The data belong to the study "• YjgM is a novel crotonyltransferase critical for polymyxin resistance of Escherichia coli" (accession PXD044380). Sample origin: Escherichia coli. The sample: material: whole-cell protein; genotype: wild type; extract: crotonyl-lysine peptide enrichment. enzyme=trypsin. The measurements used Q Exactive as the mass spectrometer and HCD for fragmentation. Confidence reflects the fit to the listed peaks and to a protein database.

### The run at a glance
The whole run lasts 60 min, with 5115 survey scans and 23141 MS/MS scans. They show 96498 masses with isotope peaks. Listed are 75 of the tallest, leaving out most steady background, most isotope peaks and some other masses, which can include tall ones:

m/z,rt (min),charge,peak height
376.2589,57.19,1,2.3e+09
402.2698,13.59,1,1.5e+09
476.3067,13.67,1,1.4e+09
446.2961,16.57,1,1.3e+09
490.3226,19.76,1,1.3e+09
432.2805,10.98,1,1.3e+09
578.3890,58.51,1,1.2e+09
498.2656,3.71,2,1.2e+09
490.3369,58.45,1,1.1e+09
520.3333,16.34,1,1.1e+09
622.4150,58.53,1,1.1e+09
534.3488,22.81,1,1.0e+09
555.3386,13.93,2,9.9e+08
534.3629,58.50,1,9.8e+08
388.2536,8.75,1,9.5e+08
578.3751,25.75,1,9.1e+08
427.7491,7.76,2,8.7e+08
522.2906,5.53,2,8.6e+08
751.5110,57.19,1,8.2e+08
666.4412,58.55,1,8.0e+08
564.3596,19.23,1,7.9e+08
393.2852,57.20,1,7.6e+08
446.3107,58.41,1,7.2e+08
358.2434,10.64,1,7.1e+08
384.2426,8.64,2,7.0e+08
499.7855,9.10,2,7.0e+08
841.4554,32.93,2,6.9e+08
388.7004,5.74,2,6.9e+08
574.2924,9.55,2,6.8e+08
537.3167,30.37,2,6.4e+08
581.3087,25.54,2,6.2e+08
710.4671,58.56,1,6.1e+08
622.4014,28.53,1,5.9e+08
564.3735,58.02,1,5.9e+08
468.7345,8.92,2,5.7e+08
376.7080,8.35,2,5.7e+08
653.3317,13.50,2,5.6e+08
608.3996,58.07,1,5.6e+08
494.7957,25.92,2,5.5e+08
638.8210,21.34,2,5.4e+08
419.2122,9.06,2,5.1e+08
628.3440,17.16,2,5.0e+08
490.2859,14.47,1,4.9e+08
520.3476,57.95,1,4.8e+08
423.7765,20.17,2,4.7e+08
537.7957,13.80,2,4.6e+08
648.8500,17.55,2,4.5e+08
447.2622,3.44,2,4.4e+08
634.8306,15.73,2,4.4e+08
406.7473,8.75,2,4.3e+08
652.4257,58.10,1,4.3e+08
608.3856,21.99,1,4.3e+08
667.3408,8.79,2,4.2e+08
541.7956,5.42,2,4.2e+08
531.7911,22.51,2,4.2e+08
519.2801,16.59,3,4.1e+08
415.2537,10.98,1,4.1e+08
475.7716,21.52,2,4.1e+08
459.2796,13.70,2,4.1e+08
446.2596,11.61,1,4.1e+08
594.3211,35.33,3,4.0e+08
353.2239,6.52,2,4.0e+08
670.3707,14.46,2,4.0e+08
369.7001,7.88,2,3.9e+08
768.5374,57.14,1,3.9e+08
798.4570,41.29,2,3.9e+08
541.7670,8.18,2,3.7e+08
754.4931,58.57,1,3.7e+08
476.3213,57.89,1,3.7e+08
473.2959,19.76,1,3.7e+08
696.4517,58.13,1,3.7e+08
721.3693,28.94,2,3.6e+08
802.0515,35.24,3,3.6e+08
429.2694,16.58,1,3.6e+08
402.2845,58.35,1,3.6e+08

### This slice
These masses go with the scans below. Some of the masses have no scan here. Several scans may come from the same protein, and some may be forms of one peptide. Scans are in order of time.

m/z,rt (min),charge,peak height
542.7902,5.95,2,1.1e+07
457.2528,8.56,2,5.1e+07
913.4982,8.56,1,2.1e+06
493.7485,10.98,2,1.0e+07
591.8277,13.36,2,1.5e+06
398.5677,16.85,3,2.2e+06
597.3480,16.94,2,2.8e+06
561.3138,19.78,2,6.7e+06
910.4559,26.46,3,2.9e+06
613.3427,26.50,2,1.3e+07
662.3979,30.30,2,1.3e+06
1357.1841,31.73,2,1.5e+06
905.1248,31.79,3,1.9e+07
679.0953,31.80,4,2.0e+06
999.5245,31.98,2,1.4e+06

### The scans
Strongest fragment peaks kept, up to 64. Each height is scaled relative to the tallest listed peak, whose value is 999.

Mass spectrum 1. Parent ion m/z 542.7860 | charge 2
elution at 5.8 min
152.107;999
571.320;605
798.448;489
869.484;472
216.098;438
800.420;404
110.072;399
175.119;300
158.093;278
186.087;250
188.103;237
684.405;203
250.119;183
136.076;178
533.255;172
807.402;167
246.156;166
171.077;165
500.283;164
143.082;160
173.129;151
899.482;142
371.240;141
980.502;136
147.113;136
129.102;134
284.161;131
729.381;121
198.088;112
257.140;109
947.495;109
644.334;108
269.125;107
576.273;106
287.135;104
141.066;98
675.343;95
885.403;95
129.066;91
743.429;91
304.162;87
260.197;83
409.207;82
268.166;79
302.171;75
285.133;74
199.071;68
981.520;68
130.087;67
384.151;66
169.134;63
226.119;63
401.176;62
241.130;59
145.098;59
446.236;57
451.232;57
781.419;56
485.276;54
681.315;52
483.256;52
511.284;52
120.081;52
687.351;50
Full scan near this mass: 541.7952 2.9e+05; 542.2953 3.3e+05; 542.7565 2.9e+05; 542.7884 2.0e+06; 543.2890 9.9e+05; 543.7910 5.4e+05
Annotated peaks:
y1-H2O 129.102
y1-NH3 130.087
y1 147.113
a2 158.093
b2 186.087
y5 533.255
y6 729.381
y7 800.420
y8 899.482
Best hit: NAVAK[Crotonyl]GDVDK (confidence 0.99)
Source protein: Maltose operon periplasmic protein (malM, P03841)

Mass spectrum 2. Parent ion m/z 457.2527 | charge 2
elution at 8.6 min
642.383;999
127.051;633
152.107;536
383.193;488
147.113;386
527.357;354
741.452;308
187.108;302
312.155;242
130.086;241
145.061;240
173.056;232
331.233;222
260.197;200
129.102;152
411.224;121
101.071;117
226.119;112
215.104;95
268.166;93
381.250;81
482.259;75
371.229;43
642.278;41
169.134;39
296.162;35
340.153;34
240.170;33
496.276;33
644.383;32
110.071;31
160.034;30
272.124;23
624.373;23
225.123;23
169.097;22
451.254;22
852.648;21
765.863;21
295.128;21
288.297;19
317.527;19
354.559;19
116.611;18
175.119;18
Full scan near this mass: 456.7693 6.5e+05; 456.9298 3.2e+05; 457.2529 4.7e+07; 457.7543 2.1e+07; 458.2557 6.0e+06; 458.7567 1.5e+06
Annotated peaks:
y1-H2O 129.102
y1-NH3 130.086
a2 145.061
y1 147.113
b2 173.056
internal DV-CO 187.108
internal DV 215.104
internal K[Crotonyl]A-CO 240.170
y2 260.197
internal K[Crotonyl]A 268.166
b3 272.124
internal DK[Crotonyl] 312.155
y3 331.233
y6++ 371.229
internal K[Crotonyl]AL 381.250
internal DK[Crotonyl]A 383.193
internal VDK[Crotonyl] 411.224
internal VDK[Crotonyl]A 482.259
internal DK[Crotonyl]AL 496.276
y4 527.357
y5-H2O 624.373
y5 642.383
y6 741.452
Best hit: GDVDK[Crotonyl]ALK (confidence 0.99)
Source protein: Maltose operon periplasmic protein (malM, P03841)

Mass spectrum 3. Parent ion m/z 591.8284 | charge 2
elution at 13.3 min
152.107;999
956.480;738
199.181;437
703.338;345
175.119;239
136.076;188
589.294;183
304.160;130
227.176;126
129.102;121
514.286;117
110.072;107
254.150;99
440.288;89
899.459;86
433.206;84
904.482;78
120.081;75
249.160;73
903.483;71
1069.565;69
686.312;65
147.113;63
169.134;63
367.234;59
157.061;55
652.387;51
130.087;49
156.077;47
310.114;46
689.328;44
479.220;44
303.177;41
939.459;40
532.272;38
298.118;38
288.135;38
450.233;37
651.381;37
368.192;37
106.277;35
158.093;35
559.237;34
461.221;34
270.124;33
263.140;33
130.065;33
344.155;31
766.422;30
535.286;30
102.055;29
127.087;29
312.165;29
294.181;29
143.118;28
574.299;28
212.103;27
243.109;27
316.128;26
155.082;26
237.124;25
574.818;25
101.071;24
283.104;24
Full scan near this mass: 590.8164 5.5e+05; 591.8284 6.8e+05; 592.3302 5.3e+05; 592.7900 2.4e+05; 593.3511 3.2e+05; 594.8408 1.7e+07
Annotated peaks:
immonium E 102.055
y1-NH3 158.093
y1 175.119
a2 199.181
b2 227.176
internal GK[Crotonyl] 254.150
y2 304.160
internal LGK[Crotonyl] 367.234
internal GK[Crotonyl]N 368.192
y3 433.206
y7++ 450.233
y4 532.272
y9++ 535.286
y5 589.294
b6 651.381
y6-NH3 686.312
y6 703.338
y7 899.459
y8-NH3 939.459
y8 956.480
y9 1069.565
Best hit: LLGK[Crotonyl]NGVEER (confidence 0.90)
Source protein: Malate dehydrogenase (mdh, P61891)

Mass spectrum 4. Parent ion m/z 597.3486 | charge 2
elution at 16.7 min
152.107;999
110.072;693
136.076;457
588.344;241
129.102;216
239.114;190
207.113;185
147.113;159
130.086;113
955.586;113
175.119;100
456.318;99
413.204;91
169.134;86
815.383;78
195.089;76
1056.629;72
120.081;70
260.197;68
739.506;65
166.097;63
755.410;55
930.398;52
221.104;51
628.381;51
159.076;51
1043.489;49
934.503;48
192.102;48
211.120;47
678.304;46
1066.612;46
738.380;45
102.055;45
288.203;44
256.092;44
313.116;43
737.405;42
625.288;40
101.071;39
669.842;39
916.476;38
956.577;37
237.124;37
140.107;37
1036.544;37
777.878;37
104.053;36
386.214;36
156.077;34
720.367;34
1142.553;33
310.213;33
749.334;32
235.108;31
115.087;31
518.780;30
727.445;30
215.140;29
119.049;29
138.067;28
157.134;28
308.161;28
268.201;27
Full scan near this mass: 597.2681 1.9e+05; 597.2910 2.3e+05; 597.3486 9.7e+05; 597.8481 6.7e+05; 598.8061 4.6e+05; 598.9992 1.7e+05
Annotated peaks:
immonium H 110.072
y1-H2O 129.102
y1-NH3 130.086
y1 147.113
a2 211.120
b2-H2O 221.104
b2 239.114
y2 260.197
y3 456.318
precursor-H2O++ 588.344
b6 625.288
b7-H2O 720.367
b7 738.380
y6 739.506
b8 934.503
y8 955.586
y9 1056.629
Best hit: HTTDGLLK[Crotonyl]LK (confidence 0.99)
Source protein: Maltose operon periplasmic protein (malM, P03841)

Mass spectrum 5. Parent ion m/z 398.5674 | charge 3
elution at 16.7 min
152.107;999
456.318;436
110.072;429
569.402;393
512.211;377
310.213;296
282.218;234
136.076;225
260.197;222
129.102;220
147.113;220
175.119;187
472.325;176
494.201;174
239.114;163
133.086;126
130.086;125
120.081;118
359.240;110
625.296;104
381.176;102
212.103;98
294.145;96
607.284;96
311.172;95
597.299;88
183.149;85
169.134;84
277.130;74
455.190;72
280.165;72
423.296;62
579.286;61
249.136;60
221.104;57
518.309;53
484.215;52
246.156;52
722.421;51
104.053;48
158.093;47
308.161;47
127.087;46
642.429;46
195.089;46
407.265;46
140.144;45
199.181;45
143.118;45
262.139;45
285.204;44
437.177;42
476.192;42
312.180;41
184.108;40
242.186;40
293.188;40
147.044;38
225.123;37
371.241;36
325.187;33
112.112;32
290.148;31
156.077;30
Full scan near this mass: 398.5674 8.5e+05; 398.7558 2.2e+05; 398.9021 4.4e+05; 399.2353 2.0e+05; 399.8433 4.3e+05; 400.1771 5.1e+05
Same neutral mass as scan 4, at another charge and at about the same time. The peaks in common include scan 4's b2, b6, y1, y2 and y3.
Annotated peaks:
immonium H 110.072
y1-H2O 129.102
y1-NH3 130.086
y1 147.113
b2-H2O 221.104
b2 239.114
y2-H2O 242.186
y2 260.197
y4++ 285.204
internal LLK[Crotonyl] 423.296
b4-H2O 437.177
b4 455.190
y3 456.318
a5 484.215
b5-H2O 494.201
b5 512.211
y4 569.402
a6 597.299
b6-H2O 607.284
b6 625.296
Best hit: HTTDGLLK[Crotonyl]LK (confidence 0.99)
Source protein: Maltose operon periplasmic protein (malM, P03841)

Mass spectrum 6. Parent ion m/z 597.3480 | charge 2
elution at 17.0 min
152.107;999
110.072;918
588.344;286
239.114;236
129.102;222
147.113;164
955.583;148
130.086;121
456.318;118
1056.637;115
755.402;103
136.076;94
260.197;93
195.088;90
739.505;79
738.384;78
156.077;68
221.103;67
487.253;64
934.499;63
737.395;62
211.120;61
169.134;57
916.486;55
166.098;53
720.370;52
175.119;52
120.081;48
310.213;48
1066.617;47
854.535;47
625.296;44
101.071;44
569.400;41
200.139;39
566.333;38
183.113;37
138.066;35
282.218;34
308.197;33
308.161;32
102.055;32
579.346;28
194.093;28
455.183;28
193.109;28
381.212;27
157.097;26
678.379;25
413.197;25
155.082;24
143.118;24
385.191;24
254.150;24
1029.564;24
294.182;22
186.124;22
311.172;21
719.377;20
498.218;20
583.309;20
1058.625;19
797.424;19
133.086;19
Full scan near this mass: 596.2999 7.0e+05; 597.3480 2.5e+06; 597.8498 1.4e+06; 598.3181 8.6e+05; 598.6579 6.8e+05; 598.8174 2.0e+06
The same neutral mass as scan 5, at another charge and at about the same time. Shared peaks include scan 5's b2, b6, y1, y2, y3 and y4.
Annotated peaks:
immonium H 110.072
y1-H2O 129.102
y1-NH3 130.086
y1 147.113
a2 211.120
b2-H2O 221.103
b2 239.114
y2 260.197
internal LK[Crotonyl]-CO 282.218
internal LK[Crotonyl] 310.213
y3 456.318
y4 569.400
precursor-H2O++ 588.344
b6 625.296
b7-H2O 720.370
b7 738.384
y6 739.505
y7 854.535
b8-H2O 916.486
b8 934.499
y8 955.583
b9-H2O 1029.564
y9 1056.637
Best hit: HTTDGLLK[Crotonyl]LK (confidence 0.99)
Source protein: Maltose operon periplasmic protein (malM, P03841)

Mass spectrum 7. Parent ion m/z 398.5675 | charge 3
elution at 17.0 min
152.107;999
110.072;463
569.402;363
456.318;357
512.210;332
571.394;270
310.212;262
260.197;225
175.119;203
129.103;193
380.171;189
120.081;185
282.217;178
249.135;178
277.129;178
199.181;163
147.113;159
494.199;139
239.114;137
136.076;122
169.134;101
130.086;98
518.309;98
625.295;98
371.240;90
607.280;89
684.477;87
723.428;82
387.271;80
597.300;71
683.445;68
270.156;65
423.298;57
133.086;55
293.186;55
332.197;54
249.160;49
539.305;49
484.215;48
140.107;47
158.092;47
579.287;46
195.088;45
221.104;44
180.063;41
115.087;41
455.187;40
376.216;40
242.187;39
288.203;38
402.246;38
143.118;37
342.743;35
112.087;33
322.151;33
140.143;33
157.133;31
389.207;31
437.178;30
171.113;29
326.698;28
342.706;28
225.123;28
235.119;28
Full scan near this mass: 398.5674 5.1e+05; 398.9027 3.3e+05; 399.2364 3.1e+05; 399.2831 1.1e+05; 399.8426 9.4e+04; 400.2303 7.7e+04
Same precursor as scan 5 and at about the same time. The peaks in common include that scan's b2, b4, b5, b6, y1, y2, y3 and y4.
Annotated peaks:
immonium H 110.072
y1-H2O 129.103
y1-NH3 130.086
y1 147.113
b2-H2O 221.104
b2 239.114
y2-H2O 242.187
y2 260.197
b3-H2O 322.151
internal LLK[Crotonyl] 423.298
b4-H2O 437.178
b4 455.187
y3 456.318
a5 484.215
b5-H2O 494.199
b5 512.210
y4 569.402
a6 597.300
b6-H2O 607.280
b6 625.295
Best hit: HTTDGLLK[Crotonyl]LK (confidence 0.99)
Source protein: Maltose operon periplasmic protein (malM, P03841)

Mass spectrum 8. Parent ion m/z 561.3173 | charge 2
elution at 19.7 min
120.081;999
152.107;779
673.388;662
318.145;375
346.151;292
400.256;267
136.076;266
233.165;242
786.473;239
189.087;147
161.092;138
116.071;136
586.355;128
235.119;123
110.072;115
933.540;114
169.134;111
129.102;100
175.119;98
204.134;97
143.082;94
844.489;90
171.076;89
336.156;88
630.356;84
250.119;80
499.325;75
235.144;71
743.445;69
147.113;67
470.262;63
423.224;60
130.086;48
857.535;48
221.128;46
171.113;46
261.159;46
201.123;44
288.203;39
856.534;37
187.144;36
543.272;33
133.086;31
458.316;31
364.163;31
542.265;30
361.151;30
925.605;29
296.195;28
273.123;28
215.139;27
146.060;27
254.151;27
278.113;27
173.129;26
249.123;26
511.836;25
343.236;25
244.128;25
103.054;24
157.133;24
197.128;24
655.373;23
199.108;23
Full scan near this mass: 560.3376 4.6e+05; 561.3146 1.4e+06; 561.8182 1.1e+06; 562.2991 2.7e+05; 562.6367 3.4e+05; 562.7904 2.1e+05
Annotated peaks:
immonium F 120.081
y1-H2O 129.102
y1-NH3 130.086
y1 147.113
a2 161.092
b2-H2O 171.076
internal IS-CO 173.129
b2 189.087
internal IS 201.123
y2 204.134
internal TF-CO 221.128
internal FI-CO 233.165
internal TF 249.123
internal K[Crotonyl]G 254.151
internal FI 261.159
internal VK[Crotonyl] 296.195
b3-H2O 318.145
b3 336.156
y3 400.256
internal SSVK[Crotonyl] 470.262
y4 499.325
y5 586.355
y6-H2O 655.373
y6 673.388
y7 786.473
y8 933.540
Best hit: STFISSVK[Crotonyl]GK (confidence 0.90)
Source protein: Maltose operon periplasmic protein (malM, P03841)

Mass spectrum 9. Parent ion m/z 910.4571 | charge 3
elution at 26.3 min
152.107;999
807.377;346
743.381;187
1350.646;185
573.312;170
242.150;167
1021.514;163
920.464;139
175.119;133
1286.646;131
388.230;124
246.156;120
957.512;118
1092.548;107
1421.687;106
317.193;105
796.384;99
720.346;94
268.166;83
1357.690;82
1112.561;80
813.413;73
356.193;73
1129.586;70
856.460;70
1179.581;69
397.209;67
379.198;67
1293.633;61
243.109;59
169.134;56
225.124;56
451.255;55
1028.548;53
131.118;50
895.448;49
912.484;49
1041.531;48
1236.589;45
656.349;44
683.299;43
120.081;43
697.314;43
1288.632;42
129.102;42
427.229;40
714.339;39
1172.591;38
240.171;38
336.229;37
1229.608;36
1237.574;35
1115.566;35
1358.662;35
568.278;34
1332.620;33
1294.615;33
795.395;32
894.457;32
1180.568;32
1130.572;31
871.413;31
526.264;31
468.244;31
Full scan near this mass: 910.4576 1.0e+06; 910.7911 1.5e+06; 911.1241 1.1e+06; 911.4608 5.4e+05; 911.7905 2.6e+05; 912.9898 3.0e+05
Annotated peaks:
y1 175.119
b2-NH3 225.124
internal AK[Crotonyl]-CO 240.171
b2 242.150
internal QN 243.109
y2 246.156
internal AK[Crotonyl] 268.166
y3 317.193
b3 356.193
internal EAK[Crotonyl]-H2O 379.198
y4 388.230
internal EAK[Crotonyl] 397.209
b4 427.229
internal EAK[Crotonyl]A 468.244
b6-NH3 568.278
y6 573.312
y7-CH4SO 656.349
b7-NH3 697.314
b7 714.339
y7 720.346
y8-CH4SO 743.381
b8-H2O 795.395
b8-NH3 796.384
y8 807.377
b8 813.413
y9-CH4SO 856.460
b9-NH3 895.448
b9 912.484
y9 920.464
y10-CH4SO 957.512
y10 1021.514
y11-CH4SO 1028.548
b10 1041.531
y11 1092.548
b11 1112.561
y12 1179.581
y13 1236.589
y15-CH4SO 1286.646
y14 1293.633
y15-H2O 1332.620
y15 1350.646
y16-CH4SO 1357.690
y16 1421.687
Best hit: IQNAGTEVVEAK[Crotonyl]AGGGSATLSM[Oxidation]GQAAAR (confidence 0.99)
Source protein: Malate dehydrogenase (mdh, P61891)

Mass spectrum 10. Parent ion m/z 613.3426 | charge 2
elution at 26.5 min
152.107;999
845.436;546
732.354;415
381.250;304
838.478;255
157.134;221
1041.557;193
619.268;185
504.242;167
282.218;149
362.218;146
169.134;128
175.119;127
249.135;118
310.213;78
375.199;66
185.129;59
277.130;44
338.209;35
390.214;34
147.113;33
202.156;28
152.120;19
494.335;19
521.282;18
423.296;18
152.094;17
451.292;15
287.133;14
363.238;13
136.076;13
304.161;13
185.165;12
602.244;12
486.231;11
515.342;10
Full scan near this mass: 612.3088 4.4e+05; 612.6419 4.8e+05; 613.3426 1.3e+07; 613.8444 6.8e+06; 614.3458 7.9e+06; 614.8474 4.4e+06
Annotated peaks:
a2 157.134
y1 175.119
b2 185.129
internal LK[Crotonyl]-CO 282.218
y2-NH3 287.133
y2 304.161
internal LK[Crotonyl] 310.213
b3-H2O 363.238
y3 375.199
b3 381.250
internal LK[Crotonyl]L 423.296
y4-H2O 486.231
b4 494.335
y4 504.242
y8++ 521.282
y5-NH3 602.244
y5 619.268
y6 732.354
y7 845.436
y8 1041.557
Best hit: ALK[Crotonyl]LLDEAER (confidence 0.99)
Source protein: Maltose operon periplasmic protein (malM, P03841)

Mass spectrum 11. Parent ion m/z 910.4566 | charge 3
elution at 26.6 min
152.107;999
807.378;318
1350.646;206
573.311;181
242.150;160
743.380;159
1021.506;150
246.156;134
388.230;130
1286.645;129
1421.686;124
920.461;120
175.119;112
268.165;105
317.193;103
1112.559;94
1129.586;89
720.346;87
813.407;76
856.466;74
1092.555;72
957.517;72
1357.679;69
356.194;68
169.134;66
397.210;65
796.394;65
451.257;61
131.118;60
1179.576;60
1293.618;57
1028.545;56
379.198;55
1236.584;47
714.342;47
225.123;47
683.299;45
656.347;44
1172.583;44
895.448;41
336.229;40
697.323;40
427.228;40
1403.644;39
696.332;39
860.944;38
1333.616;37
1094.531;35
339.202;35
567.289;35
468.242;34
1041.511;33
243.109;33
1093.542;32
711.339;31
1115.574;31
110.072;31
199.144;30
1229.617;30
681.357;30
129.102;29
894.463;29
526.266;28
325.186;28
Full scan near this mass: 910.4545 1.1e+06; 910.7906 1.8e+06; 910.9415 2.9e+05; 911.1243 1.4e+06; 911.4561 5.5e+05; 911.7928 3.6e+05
The same precursor as scan 9 and at about the same time. The peaks in common include scan 9's y9, y10, y11, y12, y13, y14, y15 and y16.
Annotated peaks:
y1 175.119
internal VV 199.144
b2-NH3 225.123
b2 242.150
internal QN 243.109
y2 246.156
internal AK[Crotonyl] 268.165
y3 317.193
internal K[Crotonyl]AG 325.186
internal AK[Crotonyl]A 339.202
b3 356.194
internal EAK[Crotonyl]-H2O 379.198
y4 388.230
internal EAK[Crotonyl] 397.210
b4 427.228
internal EAK[Crotonyl]A 468.242
b6-H2O 567.289
y6 573.311
y7-CH4SO 656.347
b13-H2O++ 681.357
b7-H2O 696.332
b7-NH3 697.323
y16++ 711.339
b7 714.342
y7 720.346
y8-CH4SO 743.380
b8-NH3 796.394
y8 807.378
b8 813.407
y9-CH4SO 856.466
b9-H2O 894.463
b9-NH3 895.448
y9 920.461
y10-CH4SO 957.517
y10 1021.506
y11-CH4SO 1028.545
b10 1041.511
y11 1092.555
b11 1112.559
y12-CH4SO 1115.574
y12 1179.576
y14-CH4SO 1229.617
y13 1236.584
y15-CH4SO 1286.645
y14 1293.618
y15-NH3 1333.616
y15 1350.646
y16-CH4SO 1357.679
y16 1421.686
Best hit: IQNAGTEVVEAK[Crotonyl]AGGGSATLSM[Oxidation]GQAAAR (confidence 0.99)
Source protein: Malate dehydrogenase (mdh, P61891)

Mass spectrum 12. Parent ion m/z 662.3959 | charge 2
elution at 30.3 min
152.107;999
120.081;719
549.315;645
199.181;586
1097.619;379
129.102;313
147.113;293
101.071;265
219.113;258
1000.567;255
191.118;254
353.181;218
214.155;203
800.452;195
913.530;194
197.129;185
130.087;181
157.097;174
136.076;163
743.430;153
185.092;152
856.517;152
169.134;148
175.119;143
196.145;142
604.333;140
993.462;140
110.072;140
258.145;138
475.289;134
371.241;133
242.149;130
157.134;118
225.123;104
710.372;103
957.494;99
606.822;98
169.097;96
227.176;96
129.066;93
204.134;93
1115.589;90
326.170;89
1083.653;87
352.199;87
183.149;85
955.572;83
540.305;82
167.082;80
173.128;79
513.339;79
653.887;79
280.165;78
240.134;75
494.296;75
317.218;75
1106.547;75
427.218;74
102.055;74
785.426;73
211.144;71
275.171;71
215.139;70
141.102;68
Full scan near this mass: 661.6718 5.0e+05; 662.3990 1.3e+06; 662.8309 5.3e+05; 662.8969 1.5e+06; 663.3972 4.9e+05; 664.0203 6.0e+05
Annotated peaks:
immonium Q 101.071
immonium E 102.055
y1-H2O 129.102
y1-NH3 130.087
y1 147.113
a2 199.181
b2 227.176
y2-NH3 258.145
y2 275.171
y4 475.289
internal PSLK[Crotonyl] 494.296
y9-H2O++ 540.305
y9++ 549.315
y5 604.333
precursor-NH3++ 653.887
internal PSLK[Crotonyl]ES 710.372
y6 800.452
y7 913.530
y8 1000.567
y9 1097.619
Best hit: LIPSLK[Crotonyl]ESLQK (confidence 0.99)
Source protein: Methylglyoxal reductase DkgB (dkgB, Q8X7Z7)

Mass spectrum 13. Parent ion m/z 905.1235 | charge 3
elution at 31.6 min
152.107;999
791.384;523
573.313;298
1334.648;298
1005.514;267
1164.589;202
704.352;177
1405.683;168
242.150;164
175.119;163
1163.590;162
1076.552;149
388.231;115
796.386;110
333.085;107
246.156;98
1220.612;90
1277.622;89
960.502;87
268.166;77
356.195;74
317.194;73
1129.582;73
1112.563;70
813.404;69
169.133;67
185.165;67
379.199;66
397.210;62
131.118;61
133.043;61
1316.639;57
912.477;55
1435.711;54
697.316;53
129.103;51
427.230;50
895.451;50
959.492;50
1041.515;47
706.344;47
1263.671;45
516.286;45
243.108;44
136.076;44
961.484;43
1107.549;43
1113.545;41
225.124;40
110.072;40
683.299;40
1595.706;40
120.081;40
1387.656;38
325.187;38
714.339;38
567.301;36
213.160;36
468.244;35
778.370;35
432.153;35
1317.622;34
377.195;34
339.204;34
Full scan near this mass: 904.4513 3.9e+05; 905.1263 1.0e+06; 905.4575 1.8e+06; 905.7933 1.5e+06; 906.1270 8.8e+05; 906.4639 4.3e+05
Against scan 11, this peptide measures about 16.00 Da lighter. The peaks in common include scan 11's b8, b10, b11, y1, y2, y3, y4 and y6. Moved by the same mass: that scan's y7 to 704.352, y8 to 791.384, y10 to 1005.514, y11 to 1076.552, y12 to 1163.590.
Annotated peaks:
y1 175.119
b2-NH3 225.124
b2 242.150
internal QN 243.108
y2 246.156
internal AK[Crotonyl] 268.166
y3 317.194
internal K[Crotonyl]AG 325.187
internal AK[Crotonyl]A 339.204
b3 356.195
internal EAK[Crotonyl]-H2O 379.199
y4 388.231
internal EAK[Crotonyl] 397.210
b4 427.230
internal EAK[Crotonyl]A 468.244
y5 516.286
y6 573.313
b7-NH3 697.316
y7 704.352
b7 714.339
y8 791.384
b8-NH3 796.386
b8 813.404
b9-NH3 895.451
b9 912.477
y10 1005.514
b10 1041.515
y11 1076.552
b11 1112.563
y12 1163.590
y12 isotope 1164.589
y13 1220.612
y14 1277.622
y15-H2O 1316.639
y15-NH3 1317.622
y15 1334.648
y16 1405.683
Best hit: IQNAGTEVVEAK[Crotonyl]AGGGSATLSMGQAAAR (confidence 0.99)
Source protein: Malate dehydrogenase (mdh, P61891)

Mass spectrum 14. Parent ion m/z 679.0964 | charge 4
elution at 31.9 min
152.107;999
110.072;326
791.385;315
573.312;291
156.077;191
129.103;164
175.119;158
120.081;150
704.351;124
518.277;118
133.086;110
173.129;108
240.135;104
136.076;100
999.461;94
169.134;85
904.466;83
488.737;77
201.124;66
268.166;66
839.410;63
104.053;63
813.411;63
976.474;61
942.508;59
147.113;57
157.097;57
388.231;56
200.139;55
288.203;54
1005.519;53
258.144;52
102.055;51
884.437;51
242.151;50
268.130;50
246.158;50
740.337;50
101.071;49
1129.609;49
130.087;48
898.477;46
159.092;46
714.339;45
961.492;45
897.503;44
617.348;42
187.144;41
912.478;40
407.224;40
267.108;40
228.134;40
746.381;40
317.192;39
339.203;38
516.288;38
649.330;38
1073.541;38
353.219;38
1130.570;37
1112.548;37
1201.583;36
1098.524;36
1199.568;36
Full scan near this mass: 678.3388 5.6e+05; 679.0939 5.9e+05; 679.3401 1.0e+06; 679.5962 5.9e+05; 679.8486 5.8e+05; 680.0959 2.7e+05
Same neutral mass as scan 13, at another charge and at about the same time. The peaks in common include that scan's y2, y3, y4, y5, y6, y7, y8 and y10.
Annotated peaks:
immonium Q 101.071
immonium E 102.055
immonium M 104.053
y1 175.119
b2 242.151
y2 246.158
y3 317.192
internal AK[Crotonyl]A 339.203
y4 388.231
y5 516.288
y6 573.312
y7 704.351
b7 714.339
y8 791.385
b8 813.411
y9 904.466
b9 912.478
y10 1005.519
b11 1112.548
Best hit: IQNAGTEVVEAK[Crotonyl]AGGGSATLSMGQAAAR (confidence 0.99)
Source protein: Malate dehydrogenase (mdh, P61891)

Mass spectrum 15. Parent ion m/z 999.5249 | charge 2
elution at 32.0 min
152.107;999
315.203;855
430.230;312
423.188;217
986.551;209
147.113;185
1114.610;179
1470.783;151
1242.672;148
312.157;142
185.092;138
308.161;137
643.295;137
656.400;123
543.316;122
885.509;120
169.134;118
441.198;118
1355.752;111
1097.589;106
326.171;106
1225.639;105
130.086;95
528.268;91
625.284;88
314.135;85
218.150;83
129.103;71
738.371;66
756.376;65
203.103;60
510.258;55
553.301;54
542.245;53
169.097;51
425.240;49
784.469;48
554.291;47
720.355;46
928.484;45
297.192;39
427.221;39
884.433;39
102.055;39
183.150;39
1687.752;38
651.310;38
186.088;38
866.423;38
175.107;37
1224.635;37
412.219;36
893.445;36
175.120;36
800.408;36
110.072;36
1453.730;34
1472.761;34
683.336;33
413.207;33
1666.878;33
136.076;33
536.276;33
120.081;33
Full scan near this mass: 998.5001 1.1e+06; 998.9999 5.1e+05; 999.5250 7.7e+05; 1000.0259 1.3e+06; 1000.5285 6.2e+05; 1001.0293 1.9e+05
Annotated peaks:
immonium E 102.055
y1-H2O 129.103
y1-NH3 130.086
y1 147.113
internal PA 169.097
a2 175.107
b2-H2O 185.092
b2 203.103
y2 218.150
y3-H2O 297.192
internal EK[Crotonyl]-H2O 308.161
internal K[Crotonyl]D 312.157
b3-H2O 314.135
y3 315.203
internal EK[Crotonyl] 326.171
y4-H2O 412.219
y4-NH3 413.207
internal EK[Crotonyl]D-H2O 423.188
internal K[Crotonyl]DL 425.240
internal TEK[Crotonyl] 427.221
y4 430.230
internal EK[Crotonyl]D 441.198
b4-H2O 510.258
b4 528.268
internal TEK[Crotonyl]D 542.245
y5 543.316
internal K[Crotonyl]DLQ 553.301
b5-H2O 625.284
b5 643.295
y6 656.400
b6-H2O 738.371
b6 756.376
b7-H2O 866.423
b7 884.433
y8 885.509
y9 986.551
y10-NH3 1097.589
y10 1114.610
y11-NH3 1225.639
y11 1242.672
y12 1355.752
y13 1470.783
y14 1666.878
Best hit: TTEK[Crotonyl]DLQQTTQLLDPAK (confidence 0.90)
Source protein: Maltose operon periplasmic protein (malM, P03841)

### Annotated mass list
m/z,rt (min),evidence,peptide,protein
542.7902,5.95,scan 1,NAVAK[Crotonyl]GDVDK,malM
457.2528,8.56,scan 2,GDVDK[Crotonyl]ALK,malM
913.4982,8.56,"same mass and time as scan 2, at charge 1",GDVDK[Crotonyl]ALK,malM
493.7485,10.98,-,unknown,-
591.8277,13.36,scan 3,LLGK[Crotonyl]NGVEER,mdh
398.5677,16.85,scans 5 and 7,HTTDGLLK[Crotonyl]LK,malM
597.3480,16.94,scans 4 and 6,HTTDGLLK[Crotonyl]LK,malM
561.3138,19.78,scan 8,STFISSVK[Crotonyl]GK,malM
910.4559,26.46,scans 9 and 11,IQNAGTEVVEAK[Crotonyl]AGGGSATLSM[Oxidation]GQAAAR,mdh
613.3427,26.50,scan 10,ALK[Crotonyl]LLDEAER,malM
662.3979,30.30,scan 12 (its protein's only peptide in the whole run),LIPSLK[Crotonyl]ESLQK,dkgB (rests on one peptide)
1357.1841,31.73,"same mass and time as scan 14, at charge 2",IQNAGTEVVEAK[Crotonyl]AGGGSATLSMGQAAAR,mdh
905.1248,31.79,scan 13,IQNAGTEVVEAK[Crotonyl]AGGGSATLSMGQAAAR,mdh
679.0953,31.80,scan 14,IQNAGTEVVEAK[Crotonyl]AGGGSATLSMGQAAAR,mdh
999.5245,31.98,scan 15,TTEK[Crotonyl]DLQQTTQLLDPAK,malM

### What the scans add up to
- Scans 1, 2, 4, 5, 6, 7, 8, 10 and 15: 6 peptides of Maltose operon periplasmic protein (malM, P03841). These scans cover residues 163-179, 199-208, 269-288 and 296-305 of its 306 residues.
- Scans 3, 9, 11, 13 and 14: 2 peptides of Malate dehydrogenase (mdh, P61891). These scans cover residues 206-233 and 269-278 of its 312 residues.